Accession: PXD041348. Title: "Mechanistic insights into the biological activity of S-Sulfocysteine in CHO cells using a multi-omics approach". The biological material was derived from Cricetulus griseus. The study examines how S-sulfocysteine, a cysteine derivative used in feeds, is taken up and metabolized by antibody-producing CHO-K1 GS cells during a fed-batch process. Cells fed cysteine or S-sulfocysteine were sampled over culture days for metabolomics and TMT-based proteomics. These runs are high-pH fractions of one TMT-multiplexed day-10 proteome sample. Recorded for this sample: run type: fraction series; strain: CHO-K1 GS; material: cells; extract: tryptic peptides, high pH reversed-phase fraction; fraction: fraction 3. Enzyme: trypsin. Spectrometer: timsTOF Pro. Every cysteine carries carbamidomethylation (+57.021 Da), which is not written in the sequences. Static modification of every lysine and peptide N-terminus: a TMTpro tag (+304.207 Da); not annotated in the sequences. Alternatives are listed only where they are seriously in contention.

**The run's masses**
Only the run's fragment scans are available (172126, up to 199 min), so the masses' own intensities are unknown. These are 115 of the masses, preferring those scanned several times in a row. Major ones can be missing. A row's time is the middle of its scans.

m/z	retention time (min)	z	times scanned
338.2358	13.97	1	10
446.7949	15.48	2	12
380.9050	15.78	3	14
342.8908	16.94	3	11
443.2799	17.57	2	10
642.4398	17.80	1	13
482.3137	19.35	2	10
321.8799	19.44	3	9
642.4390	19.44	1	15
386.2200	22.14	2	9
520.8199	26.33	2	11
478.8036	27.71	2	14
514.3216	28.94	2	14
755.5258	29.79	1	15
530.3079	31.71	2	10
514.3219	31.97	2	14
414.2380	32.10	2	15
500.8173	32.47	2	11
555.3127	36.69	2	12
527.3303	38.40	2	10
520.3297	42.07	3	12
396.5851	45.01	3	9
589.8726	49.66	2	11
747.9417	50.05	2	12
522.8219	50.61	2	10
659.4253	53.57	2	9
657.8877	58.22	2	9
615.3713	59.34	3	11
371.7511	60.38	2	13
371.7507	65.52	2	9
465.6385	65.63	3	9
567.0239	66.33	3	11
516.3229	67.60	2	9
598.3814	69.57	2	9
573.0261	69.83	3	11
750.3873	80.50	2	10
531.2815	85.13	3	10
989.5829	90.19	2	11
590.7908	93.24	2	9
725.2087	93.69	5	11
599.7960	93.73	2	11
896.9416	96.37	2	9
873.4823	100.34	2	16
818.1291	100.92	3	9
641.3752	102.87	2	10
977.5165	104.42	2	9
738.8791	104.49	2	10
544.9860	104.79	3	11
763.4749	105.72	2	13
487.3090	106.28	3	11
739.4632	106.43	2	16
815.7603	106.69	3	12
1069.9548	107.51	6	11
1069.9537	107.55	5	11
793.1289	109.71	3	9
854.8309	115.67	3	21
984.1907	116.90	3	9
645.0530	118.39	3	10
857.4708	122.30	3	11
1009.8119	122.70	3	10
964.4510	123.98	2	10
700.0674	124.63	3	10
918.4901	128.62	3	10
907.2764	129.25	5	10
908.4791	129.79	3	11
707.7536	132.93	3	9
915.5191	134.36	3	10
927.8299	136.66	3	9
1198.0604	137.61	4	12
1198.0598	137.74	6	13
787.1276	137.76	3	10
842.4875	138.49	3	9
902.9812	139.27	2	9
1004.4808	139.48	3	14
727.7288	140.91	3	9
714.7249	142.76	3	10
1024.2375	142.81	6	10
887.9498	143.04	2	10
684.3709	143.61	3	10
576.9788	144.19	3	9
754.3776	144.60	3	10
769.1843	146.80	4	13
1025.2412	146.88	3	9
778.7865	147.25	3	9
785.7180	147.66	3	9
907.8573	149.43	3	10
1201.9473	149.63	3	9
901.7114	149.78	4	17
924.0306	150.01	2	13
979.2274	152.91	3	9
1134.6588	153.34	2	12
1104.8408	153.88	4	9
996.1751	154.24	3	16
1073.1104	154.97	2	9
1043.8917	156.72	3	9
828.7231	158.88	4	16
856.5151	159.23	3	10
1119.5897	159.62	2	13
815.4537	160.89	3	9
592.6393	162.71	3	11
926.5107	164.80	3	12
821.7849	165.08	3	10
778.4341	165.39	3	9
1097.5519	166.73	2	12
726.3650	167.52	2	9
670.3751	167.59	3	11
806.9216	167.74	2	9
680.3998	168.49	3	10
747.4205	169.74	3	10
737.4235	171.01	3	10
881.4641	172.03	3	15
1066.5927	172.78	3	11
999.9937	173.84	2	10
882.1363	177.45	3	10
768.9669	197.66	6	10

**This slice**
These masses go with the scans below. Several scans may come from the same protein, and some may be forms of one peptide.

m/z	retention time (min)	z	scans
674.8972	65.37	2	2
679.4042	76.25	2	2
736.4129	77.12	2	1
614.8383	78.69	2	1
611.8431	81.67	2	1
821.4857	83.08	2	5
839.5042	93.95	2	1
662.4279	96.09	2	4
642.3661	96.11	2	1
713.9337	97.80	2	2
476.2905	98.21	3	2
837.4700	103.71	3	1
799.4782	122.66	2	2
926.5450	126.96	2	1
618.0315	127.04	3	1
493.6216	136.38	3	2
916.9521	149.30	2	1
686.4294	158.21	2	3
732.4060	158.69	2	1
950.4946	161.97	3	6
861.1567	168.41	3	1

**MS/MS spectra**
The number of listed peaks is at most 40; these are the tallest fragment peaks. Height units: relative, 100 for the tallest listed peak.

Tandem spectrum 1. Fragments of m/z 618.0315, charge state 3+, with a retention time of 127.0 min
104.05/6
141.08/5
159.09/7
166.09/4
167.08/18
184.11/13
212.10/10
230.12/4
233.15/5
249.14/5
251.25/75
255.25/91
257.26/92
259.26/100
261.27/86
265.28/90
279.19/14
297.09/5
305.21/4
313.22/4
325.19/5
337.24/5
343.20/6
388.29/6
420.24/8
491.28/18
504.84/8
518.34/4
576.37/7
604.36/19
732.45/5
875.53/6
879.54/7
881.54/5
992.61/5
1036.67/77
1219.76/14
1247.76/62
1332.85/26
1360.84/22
Sequence: DAIKPNLMQTL - near certain
Protein: Monofunctional C1-tetrahydrofolate synthase, mitochondrial (Mthfd1l, G3GU10)
Assigned peaks: 1036.67 b4+, 1247.76 b6+, 1332.85 a7+, 1360.84 b7+, 604.36 b3+, 491.28 b2+, 1219.76 a6+, 420.24 b1+, 576.37 a3+, 104.05 Imm-M, 343.20 y3-H2O+, 325.19 int. PNL, 233.15 y2+, 305.21 cleaved tag

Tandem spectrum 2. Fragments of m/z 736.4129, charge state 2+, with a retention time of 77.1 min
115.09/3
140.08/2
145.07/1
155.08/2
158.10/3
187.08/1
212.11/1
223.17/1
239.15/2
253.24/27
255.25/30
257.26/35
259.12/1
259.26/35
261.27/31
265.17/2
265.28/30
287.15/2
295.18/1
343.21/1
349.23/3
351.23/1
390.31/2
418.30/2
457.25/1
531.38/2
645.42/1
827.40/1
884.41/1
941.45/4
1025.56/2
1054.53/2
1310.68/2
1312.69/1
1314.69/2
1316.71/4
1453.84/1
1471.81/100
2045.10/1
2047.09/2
Sequence: LLGGPGSEGGAPR - very likely
Protein: Estradiol 17-beta-dehydrogenase 8 (I79_013175, G3HQR9)
Assigned peaks: 1471.81 precursor+, 941.45 y11+, 158.10 y1-NH3+, 418.30 b1+, 1054.53 y12+, 531.38 b2+, 390.31 a1+, 645.42 b4+, 457.25 y5+, 827.40 y9+, 884.41 y10+, 343.21 y3+

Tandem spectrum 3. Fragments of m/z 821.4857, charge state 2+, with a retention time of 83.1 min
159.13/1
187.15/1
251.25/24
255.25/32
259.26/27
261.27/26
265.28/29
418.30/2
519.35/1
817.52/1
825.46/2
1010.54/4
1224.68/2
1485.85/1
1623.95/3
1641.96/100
Sequence: ITIGQGSTEK - very likely
Protein: Monofunctional C1-tetrahydrofolate synthase, mitochondrial (Mthfd1l, G3GU10)
Assigned peaks: 1641.96 precursor+, 1010.54 y7+, 418.30 b1+, 825.46 y5+, 1224.68 y9+, 519.35 b2+, 817.52 b5+

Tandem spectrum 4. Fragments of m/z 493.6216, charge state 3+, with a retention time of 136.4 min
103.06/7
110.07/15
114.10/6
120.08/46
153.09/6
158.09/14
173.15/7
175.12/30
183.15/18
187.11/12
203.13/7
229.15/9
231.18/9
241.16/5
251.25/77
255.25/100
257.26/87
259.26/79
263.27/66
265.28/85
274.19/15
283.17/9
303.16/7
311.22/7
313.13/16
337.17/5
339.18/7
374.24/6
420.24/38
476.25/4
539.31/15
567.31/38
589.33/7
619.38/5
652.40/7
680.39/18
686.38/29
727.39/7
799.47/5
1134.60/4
Sequence: DFILPISDVR - near certain
Protein: Monofunctional C1-tetrahydrofolate synthase, mitochondrial (Mthfd1l, G3GU10)
Assigned peaks: 120.08 Imm-F, 567.31 b2+, 420.24 b1+, 175.12 y1+, 686.38 y6+, 680.39 b3+, 539.31 a2+, 274.19 y2+, 158.09 y1-NH3+, 589.33 y5+, 652.40 a3+, 799.47 y7+, 476.25 y4+

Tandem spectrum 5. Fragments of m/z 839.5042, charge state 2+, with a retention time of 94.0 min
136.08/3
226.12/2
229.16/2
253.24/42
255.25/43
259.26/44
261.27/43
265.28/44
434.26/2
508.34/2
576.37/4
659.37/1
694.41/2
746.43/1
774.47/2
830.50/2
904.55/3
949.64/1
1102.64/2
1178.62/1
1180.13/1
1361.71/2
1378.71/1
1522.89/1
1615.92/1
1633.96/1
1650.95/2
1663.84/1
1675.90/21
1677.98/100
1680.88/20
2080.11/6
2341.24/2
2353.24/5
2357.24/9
Sequence: GITPTPLGEGK - toss-up
Protein: Monofunctional C1-tetrahydrofolate synthase, mitochondrial (Mthfd1l, G3GU10), if the peptide is right
Assigned peaks: 576.37 b3+, 904.55 y6+, 774.47 b5+, 1102.64 y8+, 694.41 y4+, 830.50 precursor-H2O++, 508.34 y2+

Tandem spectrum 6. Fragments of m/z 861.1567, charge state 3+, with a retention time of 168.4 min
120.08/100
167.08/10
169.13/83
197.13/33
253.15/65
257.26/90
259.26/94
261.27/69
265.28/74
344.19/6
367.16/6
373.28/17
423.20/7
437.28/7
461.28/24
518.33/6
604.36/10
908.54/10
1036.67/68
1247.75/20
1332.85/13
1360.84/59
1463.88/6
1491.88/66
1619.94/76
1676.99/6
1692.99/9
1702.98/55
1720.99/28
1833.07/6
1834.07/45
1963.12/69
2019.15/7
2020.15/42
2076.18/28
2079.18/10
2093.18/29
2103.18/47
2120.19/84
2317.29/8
Relative to scan 1, this peptide measures about 729.38 Da heavier. Recurring here: that scan's b3+, b4+, b6+ and b7+.
Sequence: DAIKPNLMQTLEGTPVFV - near certain
Protein: Monofunctional C1-tetrahydrofolate synthase, mitochondrial (Mthfd1l, G3GU10)
Assigned peaks: 120.08 Imm-F, 169.13 int. PV-CO, 1619.94 b9+, 1963.12 b12+, 1036.67 b4+, 1491.88 b8+, 1360.84 b7+, 1702.98 b10-H2O+, 2103.18 b14-H2O+, 1834.07 b11+, 2020.15 b13+, 197.13 int. PV, 1720.99 b10+, 461.28 y4+, 1247.75 b6+, 1332.85 a7+, 908.54 b11-H2O++, 604.36 b3+, 1692.99 a10+, 2317.29 b16+, 1463.88 a8+

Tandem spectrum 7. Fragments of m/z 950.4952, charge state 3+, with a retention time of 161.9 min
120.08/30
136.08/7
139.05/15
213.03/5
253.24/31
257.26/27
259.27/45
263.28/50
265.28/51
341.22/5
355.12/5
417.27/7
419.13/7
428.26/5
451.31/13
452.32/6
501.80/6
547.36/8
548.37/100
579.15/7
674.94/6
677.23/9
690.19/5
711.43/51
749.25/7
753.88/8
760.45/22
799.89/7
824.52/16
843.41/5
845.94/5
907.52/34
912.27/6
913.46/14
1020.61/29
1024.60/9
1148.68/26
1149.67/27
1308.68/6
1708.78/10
Sequence: LGDGLFLQCCEEVAELYPK - near certain
Protein: Isocitrate dehydrogenase [NAD] subunit, mitochondrial (Idh3b, G3H450)
Assigned peaks: 548.37 y2+, 711.43 y3+, 907.52 b6+, 120.08 Imm-F, 1020.61 b7+, 1148.68 b8+, 760.45 b5+, 824.52 y4+, 451.31 y1+, 1708.78 b12-H2O+, 1024.60 y6+, 579.15 int. CCEE, 136.08 Imm-Y, 1308.68 b9+

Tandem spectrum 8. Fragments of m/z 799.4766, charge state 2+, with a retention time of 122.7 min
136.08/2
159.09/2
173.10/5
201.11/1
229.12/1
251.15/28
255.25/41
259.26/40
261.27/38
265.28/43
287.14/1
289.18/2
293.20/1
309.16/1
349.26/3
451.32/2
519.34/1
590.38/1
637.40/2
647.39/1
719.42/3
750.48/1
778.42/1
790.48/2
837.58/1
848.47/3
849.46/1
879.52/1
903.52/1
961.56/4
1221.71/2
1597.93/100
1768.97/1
Sequence: LTAEELWK - very likely
Protein: Small ribosomal subunit protein uS5m (Mrps5, G3H025)
Assigned peaks: 1597.93 precursor+, 961.56 b6+, 848.47 b5+, 719.42 b4+, 637.40 y2+, 159.09 Imm-W, 451.32 y1+, 750.48 y3+, 519.34 b2+, 879.52 y4+, 590.38 b3+

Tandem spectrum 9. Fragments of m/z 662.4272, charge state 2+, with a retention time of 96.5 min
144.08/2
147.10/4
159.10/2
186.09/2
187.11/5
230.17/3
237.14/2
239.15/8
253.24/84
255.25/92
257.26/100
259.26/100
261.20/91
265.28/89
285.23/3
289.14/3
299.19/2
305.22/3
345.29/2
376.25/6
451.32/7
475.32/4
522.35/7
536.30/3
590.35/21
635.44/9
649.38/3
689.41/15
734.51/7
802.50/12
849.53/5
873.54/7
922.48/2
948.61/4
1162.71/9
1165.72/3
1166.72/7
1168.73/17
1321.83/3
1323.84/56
Sequence: AVDVLAK - very likely
Protein: Monofunctional C1-tetrahydrofolate synthase, mitochondrial (Mthfd1l, G3GU10)
Assigned peaks: 1323.84 precursor+, 590.35 b3+, 689.41 b4+, 802.50 b5+, 635.44 y3+, 873.54 b6+, 451.32 y1+, 522.35 y2+, 734.51 y4+, 376.25 b1+, 849.53 y5+, 475.32 b2+, 948.61 y6+, 305.22 cleaved tag

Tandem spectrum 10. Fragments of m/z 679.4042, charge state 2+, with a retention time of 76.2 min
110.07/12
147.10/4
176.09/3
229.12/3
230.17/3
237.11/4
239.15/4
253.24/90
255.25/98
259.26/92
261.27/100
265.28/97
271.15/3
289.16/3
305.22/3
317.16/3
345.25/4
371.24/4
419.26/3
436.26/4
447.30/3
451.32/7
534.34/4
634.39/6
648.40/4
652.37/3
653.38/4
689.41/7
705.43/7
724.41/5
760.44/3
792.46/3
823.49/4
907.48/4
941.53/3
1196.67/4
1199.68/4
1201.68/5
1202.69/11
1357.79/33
Sequence: MVVASDK - very likely
Protein: Monofunctional C1-tetrahydrofolate synthase, mitochondrial (Mthfd1l, G3GU10)
Assigned peaks: 1357.79 precursor+, 451.32 y1+, 705.43 b4+, 634.39 b3+, 724.41 y4+, 823.49 y5+, 907.48 b6+, 653.38 y3+, 436.26 b1+, 792.46 b5+

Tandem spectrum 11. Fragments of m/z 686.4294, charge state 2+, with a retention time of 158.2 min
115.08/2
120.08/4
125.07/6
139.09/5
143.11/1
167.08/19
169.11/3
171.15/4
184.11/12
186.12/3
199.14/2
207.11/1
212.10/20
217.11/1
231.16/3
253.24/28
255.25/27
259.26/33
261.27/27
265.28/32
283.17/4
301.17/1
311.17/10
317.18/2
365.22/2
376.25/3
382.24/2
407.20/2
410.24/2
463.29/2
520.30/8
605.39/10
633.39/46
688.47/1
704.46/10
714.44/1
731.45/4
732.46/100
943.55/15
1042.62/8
Sequence: ASGLVPNVVVL - near certain
Protein: Monofunctional C1-tetrahydrofolate synthase, mitochondrial (Mthfd1l, G3GU10)
Assigned peaks: 732.46 b5+, 633.39 b4+, 943.55 b7+, 605.39 a4+, 311.17 int. VPN, 704.46 a5+, 1042.62 b8+, 520.30 b3+, 376.25 b1+, 410.24 int. VPNV, 714.44 b5-H2O+

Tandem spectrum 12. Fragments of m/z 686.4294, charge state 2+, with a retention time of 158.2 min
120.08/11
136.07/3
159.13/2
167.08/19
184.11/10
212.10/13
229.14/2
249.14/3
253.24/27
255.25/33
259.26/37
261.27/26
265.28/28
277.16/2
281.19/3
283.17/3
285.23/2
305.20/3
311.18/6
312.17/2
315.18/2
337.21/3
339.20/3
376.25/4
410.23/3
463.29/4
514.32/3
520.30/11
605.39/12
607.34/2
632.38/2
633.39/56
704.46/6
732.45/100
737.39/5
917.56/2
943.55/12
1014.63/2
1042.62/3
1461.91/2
Same precursor as scan 11 and at about the same time. The peaks in common include scan 11's b1+, b3+, b4+, b5+, b7+ and b8+.
Sequence: ASGLVPNVVVL - near certain
Protein: Monofunctional C1-tetrahydrofolate synthase, mitochondrial (Mthfd1l, G3GU10)
Assigned peaks: 732.45 b5+, 633.39 b4+, 212.10 int. PN, 605.39 a4+, 943.55 b7+, 520.30 b3+, 184.11 int. PN-CO, 463.29 b2+, 376.25 b1+, 1042.62 b8+, 1014.63 a8+

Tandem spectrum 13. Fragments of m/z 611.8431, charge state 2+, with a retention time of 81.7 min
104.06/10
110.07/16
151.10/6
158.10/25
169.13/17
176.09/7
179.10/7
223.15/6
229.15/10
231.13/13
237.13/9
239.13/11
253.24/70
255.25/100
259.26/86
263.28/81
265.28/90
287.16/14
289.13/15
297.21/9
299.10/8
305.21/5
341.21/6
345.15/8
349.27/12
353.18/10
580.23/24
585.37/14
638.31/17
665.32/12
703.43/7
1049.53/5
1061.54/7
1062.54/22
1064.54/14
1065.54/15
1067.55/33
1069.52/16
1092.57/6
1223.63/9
Sequence: MSDLTPVR - toss-up
Protein: Nitric oxide synthase-interacting protein (Nosip, G3ILN4), if the peptide is right
Assigned peaks: 158.10 y1-NH3+, 638.31 b3+, 585.37 y5+, 104.06 Imm-M, 305.21 cleaved tag

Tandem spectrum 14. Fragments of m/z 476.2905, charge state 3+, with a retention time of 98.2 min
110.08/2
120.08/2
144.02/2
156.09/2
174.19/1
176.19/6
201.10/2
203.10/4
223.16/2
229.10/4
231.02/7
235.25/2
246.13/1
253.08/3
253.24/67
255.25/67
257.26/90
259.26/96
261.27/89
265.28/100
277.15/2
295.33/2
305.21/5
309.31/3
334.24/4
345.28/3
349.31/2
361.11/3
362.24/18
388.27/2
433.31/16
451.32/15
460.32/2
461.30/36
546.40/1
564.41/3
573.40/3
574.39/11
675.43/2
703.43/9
Sequence: GVIECLK - near certain
Protein: Isocitrate dehydrogenase [NAD] subunit, mitochondrial (Idh3b, G3H450)
Assigned peaks: 461.30 b2+, 362.24 b1+, 433.31 a2+, 451.32 y1+, 574.39 b3+, 703.43 b4+, 334.24 a1+, 564.41 y2+, 546.40 a3+

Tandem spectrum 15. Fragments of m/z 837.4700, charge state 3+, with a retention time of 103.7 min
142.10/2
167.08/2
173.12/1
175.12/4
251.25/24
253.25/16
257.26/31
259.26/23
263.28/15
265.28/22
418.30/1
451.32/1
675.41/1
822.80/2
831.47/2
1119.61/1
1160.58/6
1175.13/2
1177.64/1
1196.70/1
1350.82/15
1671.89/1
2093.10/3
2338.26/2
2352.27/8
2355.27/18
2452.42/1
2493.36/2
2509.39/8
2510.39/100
Sequence: LGINKTDPSTLTEEEVR - toss-up
Protein: Monofunctional C1-tetrahydrofolate synthase, mitochondrial (Mthfd1l, G3GU10), if the peptide is right
Assigned peaks: 2510.39 precursor+, 1350.82 b7+, 1160.58 y10+, 175.12 y1+, 2093.10 y16+, 831.47 precursor-H2O+++, 418.30 b1+

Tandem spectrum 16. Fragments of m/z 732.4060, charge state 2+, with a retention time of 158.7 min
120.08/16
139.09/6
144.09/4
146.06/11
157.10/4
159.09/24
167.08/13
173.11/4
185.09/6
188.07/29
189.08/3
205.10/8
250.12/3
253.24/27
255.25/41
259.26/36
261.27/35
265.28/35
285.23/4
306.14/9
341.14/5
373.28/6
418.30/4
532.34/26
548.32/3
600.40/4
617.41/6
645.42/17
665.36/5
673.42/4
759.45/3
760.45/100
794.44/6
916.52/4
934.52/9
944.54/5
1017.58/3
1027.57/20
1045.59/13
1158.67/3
Sequence: LNIDPSTITW - near certain
Protein: Monofunctional C1-tetrahydrofolate synthase, mitochondrial (Mthfd1l, G3GU10)
Assigned peaks: 760.45 b4+, 532.34 b2+, 159.09 Imm-W, 1027.57 b7-H2O+, 645.42 b3+, 1045.59 b7+, 167.08 int. PS-H2O, 306.14 y2+, 205.10 y1+, 185.09 int. PS, 944.54 b6+, 157.10 int. PS-CO, 418.30 b1+, 1158.67 b8+

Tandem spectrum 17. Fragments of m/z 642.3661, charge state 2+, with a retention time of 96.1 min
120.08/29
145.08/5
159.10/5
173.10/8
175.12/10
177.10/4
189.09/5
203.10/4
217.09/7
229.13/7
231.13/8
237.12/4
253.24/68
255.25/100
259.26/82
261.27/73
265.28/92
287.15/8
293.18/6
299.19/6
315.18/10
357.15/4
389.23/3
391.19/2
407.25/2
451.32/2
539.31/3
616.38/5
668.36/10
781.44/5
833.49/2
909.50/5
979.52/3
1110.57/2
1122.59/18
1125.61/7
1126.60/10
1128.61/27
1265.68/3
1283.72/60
Sequence: FSEIQLSR - likely
Protein: Monofunctional C1-tetrahydrofolate synthase, mitochondrial (Mthfd1l, G3GU10), if the peptide is right
Assigned peaks: 1283.72 precursor+, 120.08 Imm-F, 668.36 b3+, 175.12 y1+, 616.38 y5+, 909.50 b5+, 781.44 b4+, 539.31 b2+

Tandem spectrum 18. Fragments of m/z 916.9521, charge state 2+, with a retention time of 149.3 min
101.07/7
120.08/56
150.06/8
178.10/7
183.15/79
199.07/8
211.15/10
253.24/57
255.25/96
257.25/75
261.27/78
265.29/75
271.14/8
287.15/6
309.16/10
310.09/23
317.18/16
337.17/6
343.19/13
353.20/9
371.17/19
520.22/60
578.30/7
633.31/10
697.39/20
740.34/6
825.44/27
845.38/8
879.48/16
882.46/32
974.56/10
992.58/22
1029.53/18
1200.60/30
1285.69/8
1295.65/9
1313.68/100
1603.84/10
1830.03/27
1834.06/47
Sequence: YTQQGFGNLPICM - near certain
Protein: Monofunctional C1-tetrahydrofolate synthase, mitochondrial (Mthfd1l, G3GU10)
Assigned peaks: 1313.68 b9+, 520.22 y4+, 120.08 Imm-F, 882.46 b5+, 1200.60 b8+, 825.44 b4+, 310.09 y2+, 697.39 b3+, 371.17 int. PIC, 1029.53 b6+, 633.31 y5+, 150.06 y1+, 1285.69 a9+, 101.07 Imm-Q

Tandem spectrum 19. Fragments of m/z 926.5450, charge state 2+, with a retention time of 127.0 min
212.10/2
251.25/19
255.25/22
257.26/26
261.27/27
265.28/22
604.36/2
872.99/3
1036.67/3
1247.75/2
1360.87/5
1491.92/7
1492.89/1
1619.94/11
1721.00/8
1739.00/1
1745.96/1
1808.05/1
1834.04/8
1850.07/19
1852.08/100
Same neutral mass as scan 1, at another charge and at about the same time. Shared peaks include that scan's b3+, b4+, b6+ and b7+.
Sequence: DAIKPNLMQTL - very likely
Protein: Monofunctional C1-tetrahydrofolate synthase, mitochondrial (Mthfd1l, G3GU10)
Assigned peaks: 1852.08 precursor+, 1619.94 b9+, 1721.00 b10+, 1360.87 b7+, 1036.67 b4+, 604.36 b3+, 1247.75 b6+

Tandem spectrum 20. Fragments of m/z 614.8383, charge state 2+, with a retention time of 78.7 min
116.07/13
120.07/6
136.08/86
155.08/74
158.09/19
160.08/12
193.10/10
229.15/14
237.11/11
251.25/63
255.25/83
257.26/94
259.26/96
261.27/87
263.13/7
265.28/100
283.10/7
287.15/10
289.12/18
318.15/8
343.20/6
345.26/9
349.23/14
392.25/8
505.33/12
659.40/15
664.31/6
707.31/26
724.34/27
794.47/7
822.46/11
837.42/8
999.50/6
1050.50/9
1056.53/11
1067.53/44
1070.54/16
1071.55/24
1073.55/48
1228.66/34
Sequence: SLPGYMTR - near certain
Protein: Isocitrate dehydrogenase [NAD] subunit, mitochondrial (Idh3b, G3H450)
Assigned peaks: 136.08 Imm-Y, 1228.66 precursor+, 724.34 y6+, 707.31 y6-NH3+, 158.09 y1-NH3+, 659.40 b4+, 505.33 b2+, 822.46 b5+, 392.25 b1+, 837.42 y7+, 794.47 a5+

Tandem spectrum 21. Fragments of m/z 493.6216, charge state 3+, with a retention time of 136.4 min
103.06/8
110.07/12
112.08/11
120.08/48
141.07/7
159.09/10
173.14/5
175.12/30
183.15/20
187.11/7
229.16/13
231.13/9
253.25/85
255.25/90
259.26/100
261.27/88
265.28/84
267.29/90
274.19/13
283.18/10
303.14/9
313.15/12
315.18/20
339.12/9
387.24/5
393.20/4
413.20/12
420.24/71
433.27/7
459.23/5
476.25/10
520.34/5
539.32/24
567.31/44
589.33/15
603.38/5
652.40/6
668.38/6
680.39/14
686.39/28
Same precursor as scan 4 and at about the same time. Shared peaks include scan 4's b1+, b2+, b3+, y1+, y2+, y4+, y5+ and y6+.
Sequence: DFILPISDVR - near certain
Protein: Monofunctional C1-tetrahydrofolate synthase, mitochondrial (Mthfd1l, G3GU10)
Assigned peaks: 420.24 b1+, 120.08 Imm-F, 567.31 b2+, 175.12 y1+, 686.39 y6+, 539.32 a2+, 589.33 y5+, 680.39 b3+, 274.19 y2+, 413.20 int. PISD, 476.25 y4+, 652.40 a3+, 668.38 y6-H2O+, 459.23 y4-NH3+

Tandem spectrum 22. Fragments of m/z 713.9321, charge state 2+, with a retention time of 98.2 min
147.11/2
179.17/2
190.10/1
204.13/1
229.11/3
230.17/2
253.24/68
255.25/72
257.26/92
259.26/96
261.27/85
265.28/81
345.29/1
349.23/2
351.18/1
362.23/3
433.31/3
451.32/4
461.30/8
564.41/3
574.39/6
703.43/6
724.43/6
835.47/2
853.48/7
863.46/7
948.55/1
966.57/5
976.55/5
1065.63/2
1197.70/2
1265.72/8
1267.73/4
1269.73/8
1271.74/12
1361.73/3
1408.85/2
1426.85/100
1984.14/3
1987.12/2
The same neutral mass as scan 14, in a different charge state and at about the same time. Recurring here: that scan's b1+, b2+, b3+, b4+, y1+ and y2+.
Sequence: GVIECLK - very likely
Protein: Isocitrate dehydrogenase [NAD] subunit, mitochondrial (Idh3b, G3H450)
Assigned peaks: 1426.85 precursor+, 461.30 b2+, 853.48 y4+, 863.46 b5+, 724.43 y3+, 574.39 b3+, 703.43 b4+, 976.55 b6+, 966.57 y5+, 451.32 y1+, 362.23 b1+, 564.41 y2+, 433.31 a2+, 835.47 y4-H2O+, 1065.63 y6+, 948.55 y5-H2O+

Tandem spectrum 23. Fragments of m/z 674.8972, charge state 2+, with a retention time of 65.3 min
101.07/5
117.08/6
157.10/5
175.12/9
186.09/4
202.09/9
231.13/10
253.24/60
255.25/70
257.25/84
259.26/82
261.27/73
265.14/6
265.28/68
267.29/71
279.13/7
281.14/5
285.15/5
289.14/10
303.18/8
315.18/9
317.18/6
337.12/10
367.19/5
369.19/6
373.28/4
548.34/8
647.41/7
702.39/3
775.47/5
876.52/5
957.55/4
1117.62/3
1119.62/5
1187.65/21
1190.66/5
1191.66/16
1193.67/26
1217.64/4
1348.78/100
Sequence: SGVVQTIGQR - very likely
Protein: Small ribosomal subunit protein uS5m (Mrps5, G3H025)
Assigned peaks: 1348.78 precursor+, 175.12 y1+, 548.34 b3+, 303.18 y2+, 647.41 b4+, 775.47 b5+, 876.52 b6+, 101.07 Imm-Q, 957.55 y9+, 702.39 y6+

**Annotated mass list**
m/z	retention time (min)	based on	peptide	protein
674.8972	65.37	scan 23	SGVVQTIGQR	Mrps5
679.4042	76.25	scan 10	MVVASDK	Mthfd1l
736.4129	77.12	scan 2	LLGGPGSEGGAPR	Estradiol 17-beta-dehydrogenase 8 (G3HQR9)
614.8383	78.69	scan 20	SLPGYMTR	Idh3b
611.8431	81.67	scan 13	MSDLTPVR (uncertain)	Nosip, if the peptide is right
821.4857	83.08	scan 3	ITIGQGSTEK	Mthfd1l
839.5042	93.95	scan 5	GITPTPLGEGK (uncertain)	Mthfd1l, if the peptide is right
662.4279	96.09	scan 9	AVDVLAK	Mthfd1l
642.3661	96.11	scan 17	FSEIQLSR (uncertain)	Mthfd1l, if the peptide is right
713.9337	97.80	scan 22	GVIECLK	Idh3b
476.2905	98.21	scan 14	GVIECLK	Idh3b
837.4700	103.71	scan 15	LGINKTDPSTLTEEEVR (uncertain)	Mthfd1l, if the peptide is right
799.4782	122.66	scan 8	LTAEELWK	Mrps5
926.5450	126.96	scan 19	DAIKPNLMQTL	Mthfd1l
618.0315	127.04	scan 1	DAIKPNLMQTL	Mthfd1l
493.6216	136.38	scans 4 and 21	DFILPISDVR	Mthfd1l
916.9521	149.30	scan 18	YTQQGFGNLPICM	Mthfd1l
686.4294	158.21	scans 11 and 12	ASGLVPNVVVL	Mthfd1l
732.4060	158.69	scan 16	LNIDPSTITW	Mthfd1l
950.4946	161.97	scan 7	LGDGLFLQCCEEVAELYPK	Idh3b
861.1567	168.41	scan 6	DAIKPNLMQTLEGTPVFV	Mthfd1l

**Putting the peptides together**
- Scans 1, 3, 4, 6, 9, 10, 11, 12, 16, 18, 19 and 21: 9 peptides of Monofunctional C1-tetrahydrofolate synthase, mitochondrial (Mthfd1l, G3GU10). These scans cover residues 370-376, 561-570, 584-593, 629-635, 657-674, 727-737, 892-904 and 923-932 of its 975 residues. Scans 5, 15 and 17 may belong here too.
- Scans 7, 14, 20 and 22: 3 peptides of Isocitrate dehydrogenase [NAD] subunit, mitochondrial (Idh3b, G3H450). These scans cover residues 147-154, 181-187 and 224-242 of its 385 residues.
- Scans 8 and 23: 2 peptides of Small ribosomal subunit protein uS5m (Mrps5, G3H025). These scans cover residues 94-101 and 152-161 of its 431 residues.